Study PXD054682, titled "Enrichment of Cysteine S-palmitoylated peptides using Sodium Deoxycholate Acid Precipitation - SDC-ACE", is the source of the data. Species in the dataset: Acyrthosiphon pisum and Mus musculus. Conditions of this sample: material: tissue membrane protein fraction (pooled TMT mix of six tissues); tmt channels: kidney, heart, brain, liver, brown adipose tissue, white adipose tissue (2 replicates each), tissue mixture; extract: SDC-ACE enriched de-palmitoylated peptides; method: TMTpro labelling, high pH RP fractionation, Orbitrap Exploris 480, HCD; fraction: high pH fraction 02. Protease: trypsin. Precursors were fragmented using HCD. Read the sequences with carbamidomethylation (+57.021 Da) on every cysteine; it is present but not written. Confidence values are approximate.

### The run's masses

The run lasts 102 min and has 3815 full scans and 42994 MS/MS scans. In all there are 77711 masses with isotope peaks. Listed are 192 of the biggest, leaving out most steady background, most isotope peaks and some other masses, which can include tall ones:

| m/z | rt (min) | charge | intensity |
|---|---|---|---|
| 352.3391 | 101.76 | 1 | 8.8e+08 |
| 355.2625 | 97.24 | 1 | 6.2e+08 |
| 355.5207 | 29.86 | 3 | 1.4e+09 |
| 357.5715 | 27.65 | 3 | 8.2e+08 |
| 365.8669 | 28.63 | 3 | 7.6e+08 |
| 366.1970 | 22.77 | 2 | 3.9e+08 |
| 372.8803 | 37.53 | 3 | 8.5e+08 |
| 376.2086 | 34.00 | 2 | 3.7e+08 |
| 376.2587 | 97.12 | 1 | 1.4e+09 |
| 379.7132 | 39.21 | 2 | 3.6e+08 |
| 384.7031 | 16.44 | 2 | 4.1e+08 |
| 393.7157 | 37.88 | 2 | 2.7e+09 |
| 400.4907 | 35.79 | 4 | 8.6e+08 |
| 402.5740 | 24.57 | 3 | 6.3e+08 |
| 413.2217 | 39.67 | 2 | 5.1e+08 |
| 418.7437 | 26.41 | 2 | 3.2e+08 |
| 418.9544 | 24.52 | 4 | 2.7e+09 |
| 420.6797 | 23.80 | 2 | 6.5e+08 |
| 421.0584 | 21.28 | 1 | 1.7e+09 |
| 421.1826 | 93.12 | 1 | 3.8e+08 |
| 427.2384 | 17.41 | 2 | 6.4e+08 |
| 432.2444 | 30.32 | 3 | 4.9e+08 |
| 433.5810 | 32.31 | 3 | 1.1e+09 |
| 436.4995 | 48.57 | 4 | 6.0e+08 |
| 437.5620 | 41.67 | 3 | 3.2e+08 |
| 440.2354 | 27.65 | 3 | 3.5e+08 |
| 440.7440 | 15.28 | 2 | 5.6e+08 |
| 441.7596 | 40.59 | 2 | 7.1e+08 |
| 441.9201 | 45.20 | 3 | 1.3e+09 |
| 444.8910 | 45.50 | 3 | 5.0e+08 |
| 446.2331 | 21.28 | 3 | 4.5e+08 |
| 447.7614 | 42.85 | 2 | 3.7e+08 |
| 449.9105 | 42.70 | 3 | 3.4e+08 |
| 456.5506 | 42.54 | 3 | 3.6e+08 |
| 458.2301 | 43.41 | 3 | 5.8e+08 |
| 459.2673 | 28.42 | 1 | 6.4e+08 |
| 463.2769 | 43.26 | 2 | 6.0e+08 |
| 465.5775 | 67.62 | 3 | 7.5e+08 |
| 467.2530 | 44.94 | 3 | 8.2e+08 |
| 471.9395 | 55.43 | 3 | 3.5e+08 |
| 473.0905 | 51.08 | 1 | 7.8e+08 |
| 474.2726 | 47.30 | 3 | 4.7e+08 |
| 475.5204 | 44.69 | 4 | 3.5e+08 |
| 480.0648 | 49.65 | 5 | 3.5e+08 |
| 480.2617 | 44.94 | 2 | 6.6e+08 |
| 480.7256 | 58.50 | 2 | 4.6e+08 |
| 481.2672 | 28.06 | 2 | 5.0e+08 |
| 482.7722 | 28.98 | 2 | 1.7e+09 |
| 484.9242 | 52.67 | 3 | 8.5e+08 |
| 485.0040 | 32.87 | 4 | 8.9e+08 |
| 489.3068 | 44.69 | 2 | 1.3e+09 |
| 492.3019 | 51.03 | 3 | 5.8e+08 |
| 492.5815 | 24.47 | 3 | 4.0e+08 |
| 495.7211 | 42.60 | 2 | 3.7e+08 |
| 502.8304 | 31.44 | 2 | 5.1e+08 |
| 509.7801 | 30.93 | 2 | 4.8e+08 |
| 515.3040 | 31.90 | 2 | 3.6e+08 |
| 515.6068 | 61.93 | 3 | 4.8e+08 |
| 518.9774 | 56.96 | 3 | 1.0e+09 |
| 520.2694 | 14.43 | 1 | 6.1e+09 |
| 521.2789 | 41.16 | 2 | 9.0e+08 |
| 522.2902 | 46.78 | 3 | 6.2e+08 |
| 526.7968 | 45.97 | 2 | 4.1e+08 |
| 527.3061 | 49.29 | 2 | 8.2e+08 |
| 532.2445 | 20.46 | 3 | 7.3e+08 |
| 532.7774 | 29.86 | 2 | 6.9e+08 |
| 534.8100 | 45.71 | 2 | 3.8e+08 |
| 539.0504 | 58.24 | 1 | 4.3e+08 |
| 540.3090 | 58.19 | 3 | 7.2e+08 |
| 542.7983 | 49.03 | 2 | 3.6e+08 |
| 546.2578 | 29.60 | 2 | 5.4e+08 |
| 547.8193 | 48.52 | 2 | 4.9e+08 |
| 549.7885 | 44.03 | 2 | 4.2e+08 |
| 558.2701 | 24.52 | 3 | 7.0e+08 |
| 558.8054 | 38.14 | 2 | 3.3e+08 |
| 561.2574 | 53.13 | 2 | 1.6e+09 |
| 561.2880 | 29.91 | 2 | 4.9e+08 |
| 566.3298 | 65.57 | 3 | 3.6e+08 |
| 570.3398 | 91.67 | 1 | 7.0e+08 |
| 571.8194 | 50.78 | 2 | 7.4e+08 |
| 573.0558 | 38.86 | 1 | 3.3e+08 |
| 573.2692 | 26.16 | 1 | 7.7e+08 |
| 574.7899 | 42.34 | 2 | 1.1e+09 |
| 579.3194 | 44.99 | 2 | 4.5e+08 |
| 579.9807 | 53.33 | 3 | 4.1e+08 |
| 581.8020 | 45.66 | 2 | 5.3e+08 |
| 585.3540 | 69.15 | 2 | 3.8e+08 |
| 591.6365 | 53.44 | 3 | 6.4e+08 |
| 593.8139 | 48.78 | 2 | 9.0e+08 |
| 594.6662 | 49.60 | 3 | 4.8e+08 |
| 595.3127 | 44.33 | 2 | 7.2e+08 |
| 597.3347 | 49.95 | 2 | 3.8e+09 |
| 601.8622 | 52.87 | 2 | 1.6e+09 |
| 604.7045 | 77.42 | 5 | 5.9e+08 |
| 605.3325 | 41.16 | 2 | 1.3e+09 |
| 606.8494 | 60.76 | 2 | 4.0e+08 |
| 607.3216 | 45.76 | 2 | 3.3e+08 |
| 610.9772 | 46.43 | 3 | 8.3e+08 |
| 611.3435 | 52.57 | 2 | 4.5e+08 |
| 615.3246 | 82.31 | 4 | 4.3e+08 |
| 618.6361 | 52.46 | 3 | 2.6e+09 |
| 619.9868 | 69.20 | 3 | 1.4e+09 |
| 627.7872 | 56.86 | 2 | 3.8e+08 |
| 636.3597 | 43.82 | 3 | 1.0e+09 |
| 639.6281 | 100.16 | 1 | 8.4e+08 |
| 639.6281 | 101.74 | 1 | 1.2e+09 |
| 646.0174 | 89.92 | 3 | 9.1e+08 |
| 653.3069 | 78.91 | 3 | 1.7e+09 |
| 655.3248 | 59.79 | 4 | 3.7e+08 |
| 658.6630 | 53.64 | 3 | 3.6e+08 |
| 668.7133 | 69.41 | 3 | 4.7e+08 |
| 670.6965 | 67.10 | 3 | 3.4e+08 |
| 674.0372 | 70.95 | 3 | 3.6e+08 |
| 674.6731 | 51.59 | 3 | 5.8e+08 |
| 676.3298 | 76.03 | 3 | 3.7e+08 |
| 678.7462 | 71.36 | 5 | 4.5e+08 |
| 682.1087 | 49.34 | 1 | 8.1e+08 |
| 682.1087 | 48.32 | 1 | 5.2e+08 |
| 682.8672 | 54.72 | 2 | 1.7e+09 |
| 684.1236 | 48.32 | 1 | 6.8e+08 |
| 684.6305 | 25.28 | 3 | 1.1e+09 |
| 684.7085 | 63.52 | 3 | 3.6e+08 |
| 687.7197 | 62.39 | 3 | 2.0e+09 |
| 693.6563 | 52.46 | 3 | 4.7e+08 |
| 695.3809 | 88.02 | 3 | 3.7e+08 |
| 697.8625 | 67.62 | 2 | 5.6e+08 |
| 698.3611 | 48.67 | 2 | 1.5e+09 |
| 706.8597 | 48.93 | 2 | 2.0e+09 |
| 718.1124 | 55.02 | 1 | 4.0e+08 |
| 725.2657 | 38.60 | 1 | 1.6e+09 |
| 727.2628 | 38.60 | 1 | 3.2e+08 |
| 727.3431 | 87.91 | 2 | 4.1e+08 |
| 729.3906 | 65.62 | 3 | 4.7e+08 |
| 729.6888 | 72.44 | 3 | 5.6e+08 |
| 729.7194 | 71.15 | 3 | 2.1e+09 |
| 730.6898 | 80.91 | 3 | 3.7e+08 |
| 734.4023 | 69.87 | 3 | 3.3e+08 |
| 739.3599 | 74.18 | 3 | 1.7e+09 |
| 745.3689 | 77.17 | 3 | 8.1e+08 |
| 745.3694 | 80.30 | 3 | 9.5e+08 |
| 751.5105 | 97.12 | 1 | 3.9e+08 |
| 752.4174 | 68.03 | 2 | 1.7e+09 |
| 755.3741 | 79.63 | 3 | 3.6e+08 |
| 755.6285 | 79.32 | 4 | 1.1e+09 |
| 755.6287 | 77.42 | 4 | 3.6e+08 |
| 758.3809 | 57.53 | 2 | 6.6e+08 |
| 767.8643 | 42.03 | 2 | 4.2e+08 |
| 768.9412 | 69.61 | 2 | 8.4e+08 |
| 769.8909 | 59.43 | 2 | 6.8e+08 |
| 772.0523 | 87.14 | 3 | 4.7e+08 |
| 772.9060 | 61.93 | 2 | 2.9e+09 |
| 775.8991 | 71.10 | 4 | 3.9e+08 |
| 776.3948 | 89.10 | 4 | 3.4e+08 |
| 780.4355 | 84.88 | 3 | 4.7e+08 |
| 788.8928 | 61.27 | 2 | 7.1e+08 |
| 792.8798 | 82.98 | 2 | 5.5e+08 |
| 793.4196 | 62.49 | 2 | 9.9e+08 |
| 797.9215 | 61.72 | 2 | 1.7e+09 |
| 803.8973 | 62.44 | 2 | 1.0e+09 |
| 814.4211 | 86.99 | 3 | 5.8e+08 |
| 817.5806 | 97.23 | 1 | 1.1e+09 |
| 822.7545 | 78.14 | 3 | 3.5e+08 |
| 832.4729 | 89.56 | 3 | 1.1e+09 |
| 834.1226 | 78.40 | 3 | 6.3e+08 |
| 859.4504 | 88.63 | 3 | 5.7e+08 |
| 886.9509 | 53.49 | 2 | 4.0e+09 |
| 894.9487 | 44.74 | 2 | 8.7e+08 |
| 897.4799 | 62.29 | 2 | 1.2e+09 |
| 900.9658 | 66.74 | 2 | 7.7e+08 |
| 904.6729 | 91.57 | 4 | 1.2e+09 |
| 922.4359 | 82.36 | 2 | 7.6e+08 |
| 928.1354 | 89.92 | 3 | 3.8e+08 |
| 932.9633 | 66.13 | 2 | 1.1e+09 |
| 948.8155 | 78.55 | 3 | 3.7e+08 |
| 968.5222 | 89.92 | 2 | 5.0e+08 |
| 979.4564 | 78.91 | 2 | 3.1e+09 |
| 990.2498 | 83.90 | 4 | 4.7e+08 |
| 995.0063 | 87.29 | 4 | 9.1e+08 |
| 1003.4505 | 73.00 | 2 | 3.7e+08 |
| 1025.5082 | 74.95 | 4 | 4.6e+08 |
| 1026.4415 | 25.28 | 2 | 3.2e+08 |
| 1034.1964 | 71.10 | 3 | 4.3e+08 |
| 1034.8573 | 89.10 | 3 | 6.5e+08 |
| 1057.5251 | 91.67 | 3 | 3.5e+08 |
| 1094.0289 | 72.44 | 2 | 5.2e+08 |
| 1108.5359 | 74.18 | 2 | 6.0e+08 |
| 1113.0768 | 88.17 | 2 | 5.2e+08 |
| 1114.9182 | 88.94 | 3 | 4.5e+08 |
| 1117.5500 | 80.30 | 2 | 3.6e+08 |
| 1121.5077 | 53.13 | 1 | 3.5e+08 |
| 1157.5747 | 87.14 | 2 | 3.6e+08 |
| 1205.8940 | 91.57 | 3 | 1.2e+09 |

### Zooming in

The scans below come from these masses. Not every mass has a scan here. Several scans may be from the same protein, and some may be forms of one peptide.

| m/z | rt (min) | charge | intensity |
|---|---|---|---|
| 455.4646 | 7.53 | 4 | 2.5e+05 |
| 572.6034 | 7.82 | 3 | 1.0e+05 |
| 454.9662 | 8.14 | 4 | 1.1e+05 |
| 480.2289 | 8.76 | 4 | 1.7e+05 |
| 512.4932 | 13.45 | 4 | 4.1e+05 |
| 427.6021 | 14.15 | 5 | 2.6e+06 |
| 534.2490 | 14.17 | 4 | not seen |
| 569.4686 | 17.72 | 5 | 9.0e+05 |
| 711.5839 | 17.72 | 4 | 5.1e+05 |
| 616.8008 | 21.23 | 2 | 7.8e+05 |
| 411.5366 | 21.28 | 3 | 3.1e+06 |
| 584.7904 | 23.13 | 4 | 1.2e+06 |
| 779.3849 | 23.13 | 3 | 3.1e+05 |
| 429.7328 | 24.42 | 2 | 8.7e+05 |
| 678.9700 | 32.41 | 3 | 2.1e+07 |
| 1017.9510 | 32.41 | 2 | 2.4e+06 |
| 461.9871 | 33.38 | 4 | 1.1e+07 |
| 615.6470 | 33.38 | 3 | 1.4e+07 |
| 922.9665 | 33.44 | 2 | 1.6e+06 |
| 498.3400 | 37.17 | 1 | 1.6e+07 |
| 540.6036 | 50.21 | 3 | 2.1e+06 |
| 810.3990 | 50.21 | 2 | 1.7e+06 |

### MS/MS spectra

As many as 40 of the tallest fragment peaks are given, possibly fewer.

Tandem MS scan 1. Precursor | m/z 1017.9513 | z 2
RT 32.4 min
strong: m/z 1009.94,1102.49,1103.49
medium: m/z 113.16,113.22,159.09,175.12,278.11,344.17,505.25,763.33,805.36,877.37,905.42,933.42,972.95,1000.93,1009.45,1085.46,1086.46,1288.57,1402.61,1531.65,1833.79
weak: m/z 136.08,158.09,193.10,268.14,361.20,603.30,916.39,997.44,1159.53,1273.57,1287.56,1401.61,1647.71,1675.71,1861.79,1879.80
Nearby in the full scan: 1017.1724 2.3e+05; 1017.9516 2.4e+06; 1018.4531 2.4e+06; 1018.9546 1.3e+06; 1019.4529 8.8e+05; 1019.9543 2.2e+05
Possible sequences:
1. GYGARENGQPQNCGGQWR, very strong
Protein: Filaggrin-2 (FLG2, Q5D862, Homo sapiens), a common contaminant
Identified fragments: 136.08 (immonium Y); 158.09 (y1-NH3); 159.09 (immonium W); 175.12 (y1); 193.10 (a2); 278.11 (b3); 344.17 (y2-NH3); 361.20 (y2); 505.25 (b5); 603.30 (y5); 763.33 (y6); 805.36 (b8); 877.37 (y7); 905.42 (a9); 916.39 (b9-NH3); 933.42 (b9); 1009.45 (parent-NH3²⁺); 1085.46 (y9-NH3); 1086.46 (y9-NH3 13C); 1102.49 (y9); 1103.49 (y9 13C); 1287.56 (y11); 1401.61 (y12)

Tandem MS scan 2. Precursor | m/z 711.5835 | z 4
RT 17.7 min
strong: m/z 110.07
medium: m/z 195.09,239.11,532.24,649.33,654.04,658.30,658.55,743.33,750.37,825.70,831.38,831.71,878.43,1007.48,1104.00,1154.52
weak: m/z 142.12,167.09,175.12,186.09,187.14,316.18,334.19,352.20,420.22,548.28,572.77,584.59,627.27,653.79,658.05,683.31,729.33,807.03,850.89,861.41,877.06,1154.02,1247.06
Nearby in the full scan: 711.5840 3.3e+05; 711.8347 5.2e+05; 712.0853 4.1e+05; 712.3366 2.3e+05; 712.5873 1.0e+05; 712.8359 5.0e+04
Possible sequences:
1. ITHGQTGDTTRHSYSGHEQTTQTGSR, strong
Protein: Filaggrin-2 (FLG2, Q5D862, Homo sapiens), a common contaminant
Identified fragments: 110.07 (immonium H); 167.09 (internal-HG-CO); 175.12 (y1); 186.09 (internal-GQ); 187.14 (a2); 195.09 (internal-HG); 239.11 (internal-TH); 334.19 (b3-H2O); 352.20 (b3); 420.22 (y4); 548.28 (y5); 572.77 (y10²⁺); 649.33 (y6); 658.05 (y24⁴⁺); 658.30 (y24⁴⁺ 13C); 658.55 (y24⁴⁺ 13C2); 683.31 (y25⁴⁺); 750.37 (y7); 831.38 (y23³⁺); 831.71 (y23³⁺ 13C); 877.06 (y24³⁺); 878.43 (y8); 1007.48 (y9); 1154.02 (y21²⁺); 1154.52 (y21²⁺ 13C)

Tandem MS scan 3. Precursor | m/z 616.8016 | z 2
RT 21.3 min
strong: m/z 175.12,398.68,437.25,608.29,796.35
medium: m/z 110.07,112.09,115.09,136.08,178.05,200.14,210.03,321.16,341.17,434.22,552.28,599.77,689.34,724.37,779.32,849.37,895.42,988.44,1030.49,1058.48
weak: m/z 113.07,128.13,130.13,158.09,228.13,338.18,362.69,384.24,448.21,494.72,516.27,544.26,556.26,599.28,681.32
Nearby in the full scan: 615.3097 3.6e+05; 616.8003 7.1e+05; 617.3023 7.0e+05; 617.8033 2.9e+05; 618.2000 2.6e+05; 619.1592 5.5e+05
Possible sequences:
1. NLRCHDVYR, very strong
Protein: Prolyl endopeptidase-like (Prepl, Q8C167)
Identified fragments: 110.07 (immonium H); 112.09 (immonium R-NH3); 136.08 (immonium Y); 158.09 (y1-NH3); 175.12 (y1); 200.14 (a2); 228.13 (b2); 321.16 (y2-NH3); 338.18 (y2); 341.17 (b5²⁺); 384.24 (b3); 398.68 (b6²⁺); 437.25 (y3); 448.21 (b7²⁺); 494.72 (y7-NH3²⁺); 516.27 (a4); 544.26 (b4); 552.28 (y4); 608.29 (parent-NH3²⁺); 681.32 (b5); 689.34 (y5); 779.32 (b6-NH3); 796.35 (b6); 849.37 (y6); 895.42 (b7); 988.44 (y7-NH3); 1030.49 (a8); 1058.48 (b8)

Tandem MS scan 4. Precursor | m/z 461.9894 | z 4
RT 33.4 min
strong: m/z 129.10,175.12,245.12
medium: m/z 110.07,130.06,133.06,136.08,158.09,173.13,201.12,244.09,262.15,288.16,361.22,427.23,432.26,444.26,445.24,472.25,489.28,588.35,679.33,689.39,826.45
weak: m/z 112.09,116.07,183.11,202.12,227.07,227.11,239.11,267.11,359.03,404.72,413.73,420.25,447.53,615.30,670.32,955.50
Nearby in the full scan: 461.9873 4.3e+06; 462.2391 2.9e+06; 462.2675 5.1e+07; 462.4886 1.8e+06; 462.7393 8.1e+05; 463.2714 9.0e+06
Possible sequences:
1. DQVKQQYEHTVQVSR, very strong
Protein: SEC14-like protein 2 (Sec14l2, Q99J08)
Identified fragments: 110.07 (immonium H); 112.09 (immonium R-NH3); 136.08 (immonium Y); 158.09 (y1-NH3); 173.13 (internal-TV-CO); 175.12 (y1); 183.11 (internal-TV-H2O); 201.12 (internal-TV); 227.07 (b2-NH3); 239.11 (internal-HT); 244.09 (b2); 245.12 (y2-NH3); 262.15 (y2); 267.11 (internal-EH); 361.22 (y3); 404.72 (y7-H2O²⁺); 413.73 (y7²⁺); 472.25 (y4-NH3); 489.28 (y4); 588.35 (y5); 615.30 (y10-NH3²⁺); 670.32 (b11-NH3²⁺); 679.33 (y11-NH3²⁺); 689.39 (y6); 826.45 (y7); 955.50 (y8)

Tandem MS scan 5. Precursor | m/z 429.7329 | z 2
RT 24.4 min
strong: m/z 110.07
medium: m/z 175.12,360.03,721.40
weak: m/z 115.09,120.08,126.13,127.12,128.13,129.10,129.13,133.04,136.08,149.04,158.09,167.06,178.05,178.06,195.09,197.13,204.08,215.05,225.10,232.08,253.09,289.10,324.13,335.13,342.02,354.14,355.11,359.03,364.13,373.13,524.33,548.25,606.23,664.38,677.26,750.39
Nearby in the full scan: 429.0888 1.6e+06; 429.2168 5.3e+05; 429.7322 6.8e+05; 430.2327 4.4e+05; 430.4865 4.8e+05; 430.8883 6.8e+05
Possible sequences:
1. HGNYIVR, moderate
Protein: Electron transfer flavoprotein-ubiquinone oxidoreductase, mitochondrial (Etfdh, Q921G7), if the peptide is right
Identified fragments: 110.07 (immonium H); 136.08 (immonium Y); 158.09 (y1-NH3); 175.12 (y1); 195.09 (b2); 335.13 (internal-GNY); 664.38 (y5); 721.40 (y6)

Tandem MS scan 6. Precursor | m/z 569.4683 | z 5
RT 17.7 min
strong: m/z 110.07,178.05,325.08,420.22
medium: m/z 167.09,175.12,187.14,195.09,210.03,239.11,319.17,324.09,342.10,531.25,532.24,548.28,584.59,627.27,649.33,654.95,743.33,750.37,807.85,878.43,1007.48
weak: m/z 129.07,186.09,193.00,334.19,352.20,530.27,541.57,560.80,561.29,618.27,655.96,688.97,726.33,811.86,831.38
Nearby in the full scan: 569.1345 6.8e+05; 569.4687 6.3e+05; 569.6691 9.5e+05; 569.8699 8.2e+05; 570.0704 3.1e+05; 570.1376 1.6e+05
The same neutral mass as scan 2, at another charge and at about the same time. The peaks in common include scan 2's y1, y4, y5, y6, y7, y8, y9 and y23³⁺.
Possible sequences:
1. ITHGQTGDTTRHSYSGHEQTTQTGSR, strong
Protein: Filaggrin-2 (FLG2, Q5D862, Homo sapiens), a common contaminant
Identified fragments: 110.07 (immonium H); 167.09 (internal-HG-CO); 175.12 (y1); 186.09 (internal-GQ); 187.14 (a2); 195.09 (internal-HG); 239.11 (internal-TH); 319.17 (y3); 334.19 (b3-H2O); 352.20 (b3); 420.22 (y4); 530.27 (y5-H2O); 531.25 (y5-NH3); 548.28 (y5); 649.33 (y6); 655.96 (b18³⁺); 726.33 (y13²⁺); 750.37 (y7); 831.38 (y23³⁺); 878.43 (y8); 1007.48 (y9)

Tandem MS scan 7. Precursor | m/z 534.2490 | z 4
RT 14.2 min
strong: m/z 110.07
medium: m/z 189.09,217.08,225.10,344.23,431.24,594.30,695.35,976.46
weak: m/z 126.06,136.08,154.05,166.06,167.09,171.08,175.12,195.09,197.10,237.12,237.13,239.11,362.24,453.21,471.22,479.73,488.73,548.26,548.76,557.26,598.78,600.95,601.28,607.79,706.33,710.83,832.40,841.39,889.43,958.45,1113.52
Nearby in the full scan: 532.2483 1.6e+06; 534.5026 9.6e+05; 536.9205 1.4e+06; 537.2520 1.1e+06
Possible sequences:
1. SEVHSGVSHTHSGHTYGQAR, very strong
Protein: Filaggrin-2 (FLG2, Q5D862, Homo sapiens), a common contaminant
Identified fragments: 110.07 (immonium H); 136.08 (immonium Y); 167.09 (internal-GH-CO); 175.12 (y1); 189.09 (a2); 195.09 (internal-GH); 197.10 (internal-HS-CO); 217.08 (b2); 225.10 (internal-HS); 237.13 (internal-VH); 239.11 (internal-HT); 431.24 (y4); 453.21 (b4); 479.73 (y9-H2O²⁺); 488.73 (y9²⁺); 548.26 (y10-H2O²⁺); 557.26 (y10²⁺); 594.30 (y5); 598.78 (y11-H2O²⁺); 607.79 (y11²⁺); 695.35 (y6); 710.83 (y13-H2O²⁺); 832.40 (y7); 841.39 (y16²⁺); 889.43 (y8); 958.45 (y9-H2O); 976.46 (y9); 1113.52 (y10)

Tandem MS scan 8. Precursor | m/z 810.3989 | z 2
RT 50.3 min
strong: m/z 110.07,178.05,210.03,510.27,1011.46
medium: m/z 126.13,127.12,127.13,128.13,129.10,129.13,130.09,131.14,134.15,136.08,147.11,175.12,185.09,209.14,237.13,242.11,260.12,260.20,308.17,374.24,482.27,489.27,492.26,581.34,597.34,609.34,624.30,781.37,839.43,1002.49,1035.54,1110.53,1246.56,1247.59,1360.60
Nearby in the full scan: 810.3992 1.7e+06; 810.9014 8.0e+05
Possible sequences:
1. TTGLHVTEYEDNLK, very strong
Protein: Electron transfer flavoprotein-ubiquinone oxidoreductase, mitochondrial (Etfdh, Q921G7)
Identified fragments: 110.07 (immonium H); 129.10 (y1-H2O); 130.09 (y1-NH3); 136.08 (immonium Y); 147.11 (y1); 185.09 (b2-H2O); 209.14 (internal-HV-CO); 237.13 (internal-HV); 242.11 (b3-H2O); 260.12 (b3); 260.20 (y2); 308.17 (internal-GLH); 374.24 (y3); 482.27 (a5); 489.27 (y4); 492.26 (b5-H2O); 510.27 (b5); 581.34 (a6); 609.34 (b6); 624.30 (y10²⁺); 781.37 (y6); 839.43 (b8); 1002.49 (b9); 1011.46 (y8); 1110.53 (y9); 1246.56 (b11); 1247.59 (y10); 1360.60 (b12)

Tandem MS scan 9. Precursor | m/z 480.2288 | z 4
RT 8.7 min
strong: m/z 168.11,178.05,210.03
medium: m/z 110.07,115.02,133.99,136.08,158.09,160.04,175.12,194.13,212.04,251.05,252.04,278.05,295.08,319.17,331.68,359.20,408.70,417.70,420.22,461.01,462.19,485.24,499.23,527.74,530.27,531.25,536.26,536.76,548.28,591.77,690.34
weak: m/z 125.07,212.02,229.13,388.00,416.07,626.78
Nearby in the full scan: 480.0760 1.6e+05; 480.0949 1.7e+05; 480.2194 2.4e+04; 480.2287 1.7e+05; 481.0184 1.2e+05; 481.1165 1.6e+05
Possible sequences:
1. TTRHGHSGYGQSTQTGSR, very strong
Protein: Filaggrin-2 (FLG2, Q5D862, Homo sapiens), a common contaminant
Identified fragments: 110.07 (immonium H); 136.08 (immonium Y); 158.09 (y1-NH3); 175.12 (y1); 319.17 (y3); 359.20 (b3); 408.70 (b8-H2O²⁺); 417.70 (b8²⁺); 420.22 (y4); 499.23 (b9²⁺); 527.74 (b10²⁺); 530.27 (y5-H2O); 531.25 (y5-NH3); 536.26 (b5-NH3); 548.28 (y5); 591.77 (b11²⁺); 690.34 (b6)

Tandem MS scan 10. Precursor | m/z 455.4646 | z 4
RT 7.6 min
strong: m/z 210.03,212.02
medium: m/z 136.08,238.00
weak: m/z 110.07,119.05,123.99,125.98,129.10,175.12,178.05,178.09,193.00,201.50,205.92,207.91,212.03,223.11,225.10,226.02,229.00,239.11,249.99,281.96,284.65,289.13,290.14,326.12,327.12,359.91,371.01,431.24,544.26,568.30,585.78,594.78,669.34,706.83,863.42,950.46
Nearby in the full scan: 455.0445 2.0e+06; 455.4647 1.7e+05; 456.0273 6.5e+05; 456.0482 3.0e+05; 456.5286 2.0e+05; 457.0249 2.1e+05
Possible sequences:
1. YSGVSHTHSGHTHGQAR, very strong
Protein: Filaggrin-2 (FLG2, Q5D862, Homo sapiens), a common contaminant
Identified fragments: 110.07 (immonium H); 136.08 (immonium Y); 175.12 (y1); 223.11 (a2); 284.65 (y5²⁺); 431.24 (y4); 544.26 (y10²⁺); 568.30 (y5); 585.78 (y11-H2O²⁺); 594.78 (y11²⁺); 669.34 (y6); 706.83 (y13²⁺); 863.42 (y8); 950.46 (y9)

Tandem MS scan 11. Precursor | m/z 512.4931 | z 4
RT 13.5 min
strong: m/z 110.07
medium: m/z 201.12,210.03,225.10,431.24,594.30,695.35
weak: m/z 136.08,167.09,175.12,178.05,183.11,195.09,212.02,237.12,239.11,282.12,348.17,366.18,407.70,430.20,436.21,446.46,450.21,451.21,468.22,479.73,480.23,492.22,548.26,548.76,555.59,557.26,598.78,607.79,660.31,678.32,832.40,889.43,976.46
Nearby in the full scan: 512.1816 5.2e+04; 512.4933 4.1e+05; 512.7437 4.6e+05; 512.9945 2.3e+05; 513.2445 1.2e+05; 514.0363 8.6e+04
Against scan 7, this peptide measures about 87.02 Da lighter. The peaks in common include that scan's y1, y4, y5, y6, y8, y9, y10²⁺ and y11²⁺. Moved by the same mass: that scan's b4 to 366.18 (b3 here).
Possible sequences:
1. EVHSGVSHTHSGHTYGQAR, very strong
Protein: Filaggrin-2 (FLG2, Q5D862, Homo sapiens), a common contaminant
Identified fragments: 110.07 (immonium H); 136.08 (immonium Y); 167.09 (internal-GH-CO); 175.12 (y1); 195.09 (internal-GH); 201.12 (a2); 225.10 (internal-HS); 239.11 (internal-HT); 282.12 (internal-HSG); 348.17 (b3-H2O); 366.18 (b3); 407.70 (y7-H2O²⁺); 431.24 (y4); 436.21 (y8-H2O²⁺); 451.21 (y12³⁺); 479.73 (y9-H2O²⁺); 480.23 (y13³⁺); 492.22 (b5-H2O); 548.26 (y10-H2O²⁺); 548.76 (y10-H2O²⁺ 13C); 557.26 (y10²⁺); 594.30 (y5); 598.78 (y11-H2O²⁺); 607.79 (y11²⁺); 678.32 (b7-H2O); 695.35 (y6); 889.43 (y8); 976.46 (y9)

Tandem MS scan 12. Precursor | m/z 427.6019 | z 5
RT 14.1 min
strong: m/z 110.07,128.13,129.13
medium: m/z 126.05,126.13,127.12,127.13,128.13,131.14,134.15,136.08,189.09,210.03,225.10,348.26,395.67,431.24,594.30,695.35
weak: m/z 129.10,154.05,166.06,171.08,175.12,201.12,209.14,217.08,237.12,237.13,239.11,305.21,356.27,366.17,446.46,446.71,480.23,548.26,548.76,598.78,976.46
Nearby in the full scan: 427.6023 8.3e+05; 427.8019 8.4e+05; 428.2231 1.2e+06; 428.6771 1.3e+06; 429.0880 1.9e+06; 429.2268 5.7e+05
The same neutral mass as scan 7, in a different charge state and at about the same time. Recurring here: that scan's b2, y1, y4, y5, y6 and y9.
Possible sequences:
1. SEVHSGVSHTHSGHTYGQAR, strong
Protein: Filaggrin-2 (FLG2, Q5D862, Homo sapiens), a common contaminant
Identified fragments: 110.07 (immonium H); 136.08 (immonium Y); 175.12 (y1); 189.09 (a2); 217.08 (b2); 431.24 (y4); 480.23 (y13³⁺); 548.26 (y10-H2O²⁺); 548.76 (y10-H2O²⁺ 13C); 594.30 (y5); 598.78 (y11-H2O²⁺); 695.35 (y6); 976.46 (y9)

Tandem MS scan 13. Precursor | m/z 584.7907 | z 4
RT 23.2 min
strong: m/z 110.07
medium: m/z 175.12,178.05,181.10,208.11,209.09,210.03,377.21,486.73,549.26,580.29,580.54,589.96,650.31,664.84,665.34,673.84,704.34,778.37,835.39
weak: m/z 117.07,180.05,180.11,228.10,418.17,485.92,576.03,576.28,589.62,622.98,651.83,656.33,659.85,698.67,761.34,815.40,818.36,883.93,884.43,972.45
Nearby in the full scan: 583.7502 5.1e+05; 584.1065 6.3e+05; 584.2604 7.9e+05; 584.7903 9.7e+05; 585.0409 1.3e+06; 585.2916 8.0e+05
Possible sequences:
1. QPGSTVHGRLETTHGQTGDTTR, very strong
Protein: Filaggrin-2 (FLG2, Q5D862, Homo sapiens), a common contaminant
Identified fragments: 110.07 (immonium H); 175.12 (y1); 208.11 (b2-H2O); 209.09 (b2-NH3); 377.21 (y3); 486.73 (y9²⁺); 549.26 (y5); 580.29 (parent-H2O⁴⁺); 580.54 (parent-NH3⁴⁺); 589.62 (y16³⁺); 589.96 (y16³⁺ 13C); 650.31 (y6); 656.33 (y18³⁺); 673.84 (b13-H2O²⁺); 704.34 (y20³⁺); 761.34 (y7-NH3); 778.37 (y7); 815.40 (y15²⁺); 818.36 (y8-NH3); 835.39 (y8); 883.93 (y16²⁺); 884.43 (y16²⁺ 13C); 972.45 (y9)

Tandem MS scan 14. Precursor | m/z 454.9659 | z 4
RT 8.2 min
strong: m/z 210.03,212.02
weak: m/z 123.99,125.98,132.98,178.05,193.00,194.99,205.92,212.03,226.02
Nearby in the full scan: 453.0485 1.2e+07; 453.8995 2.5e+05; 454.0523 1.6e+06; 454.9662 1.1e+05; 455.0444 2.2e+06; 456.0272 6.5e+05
Possible sequences: no peptide assigned

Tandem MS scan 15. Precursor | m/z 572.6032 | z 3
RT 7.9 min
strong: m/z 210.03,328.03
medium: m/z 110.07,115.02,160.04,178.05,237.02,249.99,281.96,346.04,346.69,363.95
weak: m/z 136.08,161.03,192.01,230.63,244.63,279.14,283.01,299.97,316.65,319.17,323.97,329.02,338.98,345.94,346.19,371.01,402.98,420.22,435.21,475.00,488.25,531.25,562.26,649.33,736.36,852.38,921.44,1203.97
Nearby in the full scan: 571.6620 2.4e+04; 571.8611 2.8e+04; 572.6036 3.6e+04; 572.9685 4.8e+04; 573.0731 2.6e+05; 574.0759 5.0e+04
Relative to scan 9, this peptide measures about 202.10 Da lighter. Shared peaks include that scan's y3 and y4. Shifted by that mass, divided by the ion's charge: scan 9's b6 to 488.25 (b4 here), b8²⁺ to 316.65 (b6²⁺ here).
Possible sequences:
1. RHGHSGYGQSTQTGSR, very strong
Protein: Filaggrin-2 (FLG2, Q5D862, Homo sapiens), a common contaminant
Identified fragments: 110.07 (immonium H); 136.08 (immonium Y); 244.63 (b4²⁺); 279.14 (b5-H2O²⁺); 316.65 (b6²⁺); 319.17 (y3); 420.22 (y4); 488.25 (b4); 531.25 (y5-NH3); 562.26 (y11-H2O²⁺); 649.33 (y6); 736.36 (y7); 852.38 (b8); 921.44 (y9)

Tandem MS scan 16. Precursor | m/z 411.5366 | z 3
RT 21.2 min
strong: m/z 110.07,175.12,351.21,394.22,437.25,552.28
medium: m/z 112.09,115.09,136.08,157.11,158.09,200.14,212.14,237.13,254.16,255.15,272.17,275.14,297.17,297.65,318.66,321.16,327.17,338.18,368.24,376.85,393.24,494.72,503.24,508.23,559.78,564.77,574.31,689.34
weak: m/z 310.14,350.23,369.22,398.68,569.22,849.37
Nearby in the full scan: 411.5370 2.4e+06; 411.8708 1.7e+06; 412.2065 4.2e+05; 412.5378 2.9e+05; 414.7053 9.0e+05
Same neutral mass as scan 3, at another charge and at about the same time. Shared peaks include scan 3's b6²⁺, y1, y2, y3, y4, y5 and y6.
Possible sequences:
1. NLRCHDVYR, very strong
Protein: Prolyl endopeptidase-like (Prepl, Q8C167)
Identified fragments: 110.07 (immonium H); 112.09 (immonium R-NH3); 136.08 (immonium Y); 157.11 (y1-H2O); 158.09 (y1-NH3); 175.12 (y1); 200.14 (a2); 321.16 (y2-NH3); 338.18 (y2); 398.68 (b6²⁺); 437.25 (y3); 494.72 (y7-NH3²⁺); 503.24 (y7²⁺); 552.28 (y4); 559.78 (y8²⁺); 569.22 (internal-RCHD); 689.34 (y5); 849.37 (y6)

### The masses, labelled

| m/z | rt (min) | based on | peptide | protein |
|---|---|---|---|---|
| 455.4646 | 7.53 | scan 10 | YSGVSHTHSGHTHGQAR | FLG2 of Homo sapiens, a contaminant |
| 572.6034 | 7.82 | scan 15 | RHGHSGYGQSTQTGSR | FLG2 of Homo sapiens, a contaminant |
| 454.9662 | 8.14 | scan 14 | no label | - |
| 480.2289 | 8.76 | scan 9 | TTRHGHSGYGQSTQTGSR | FLG2 of Homo sapiens, a contaminant |
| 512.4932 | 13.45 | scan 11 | EVHSGVSHTHSGHTYGQAR | FLG2 of Homo sapiens, a contaminant |
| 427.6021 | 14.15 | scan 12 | SEVHSGVSHTHSGHTYGQAR | FLG2 of Homo sapiens, a contaminant |
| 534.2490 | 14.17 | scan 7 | SEVHSGVSHTHSGHTYGQAR | FLG2 of Homo sapiens, a contaminant |
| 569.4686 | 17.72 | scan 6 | ITHGQTGDTTRHSYSGHEQTTQTGSR | FLG2 of Homo sapiens, a contaminant |
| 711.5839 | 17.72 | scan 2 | ITHGQTGDTTRHSYSGHEQTTQTGSR | FLG2 of Homo sapiens, a contaminant |
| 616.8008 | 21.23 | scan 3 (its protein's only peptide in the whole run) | NLRCHDVYR | Prepl (rests on one peptide) |
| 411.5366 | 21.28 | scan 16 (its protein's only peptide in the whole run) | NLRCHDVYR | Prepl (rests on one peptide) |
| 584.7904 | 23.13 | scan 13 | QPGSTVHGRLETTHGQTGDTTR | FLG2 of Homo sapiens, a contaminant |
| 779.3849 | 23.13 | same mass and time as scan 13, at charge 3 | QPGSTVHGRLETTHGQTGDTTR | FLG2 of Homo sapiens, a contaminant |
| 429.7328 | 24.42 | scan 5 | HGNYIVR (uncertain) | Etfdh, if the peptide is right |
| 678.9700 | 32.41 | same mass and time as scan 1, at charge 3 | GYGARENGQPQNCGGQWR | FLG2 of Homo sapiens, a contaminant |
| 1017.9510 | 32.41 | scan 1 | GYGARENGQPQNCGGQWR | FLG2 of Homo sapiens, a contaminant |
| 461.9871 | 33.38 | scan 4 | DQVKQQYEHTVQVSR | Sec14l2 |
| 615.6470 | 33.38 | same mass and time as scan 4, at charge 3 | DQVKQQYEHTVQVSR | Sec14l2 |
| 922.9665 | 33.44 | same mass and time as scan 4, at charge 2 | DQVKQQYEHTVQVSR | Sec14l2 |
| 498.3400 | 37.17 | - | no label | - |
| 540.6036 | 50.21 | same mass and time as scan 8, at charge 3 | TTGLHVTEYEDNLK | Etfdh |
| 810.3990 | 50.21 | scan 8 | TTGLHVTEYEDNLK | Etfdh |

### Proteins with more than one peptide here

- Scans 1, 2, 6, 7, 9, 10, 11, 12, 13 and 15: 8 peptides of Filaggrin-2 (FLG2, Q5D862, Homo sapiens), a common contaminant. These scans cover residues 354-371, 1542-1567, 1737-1753, 2111-2130 and 2285-2321 of its 2391 residues.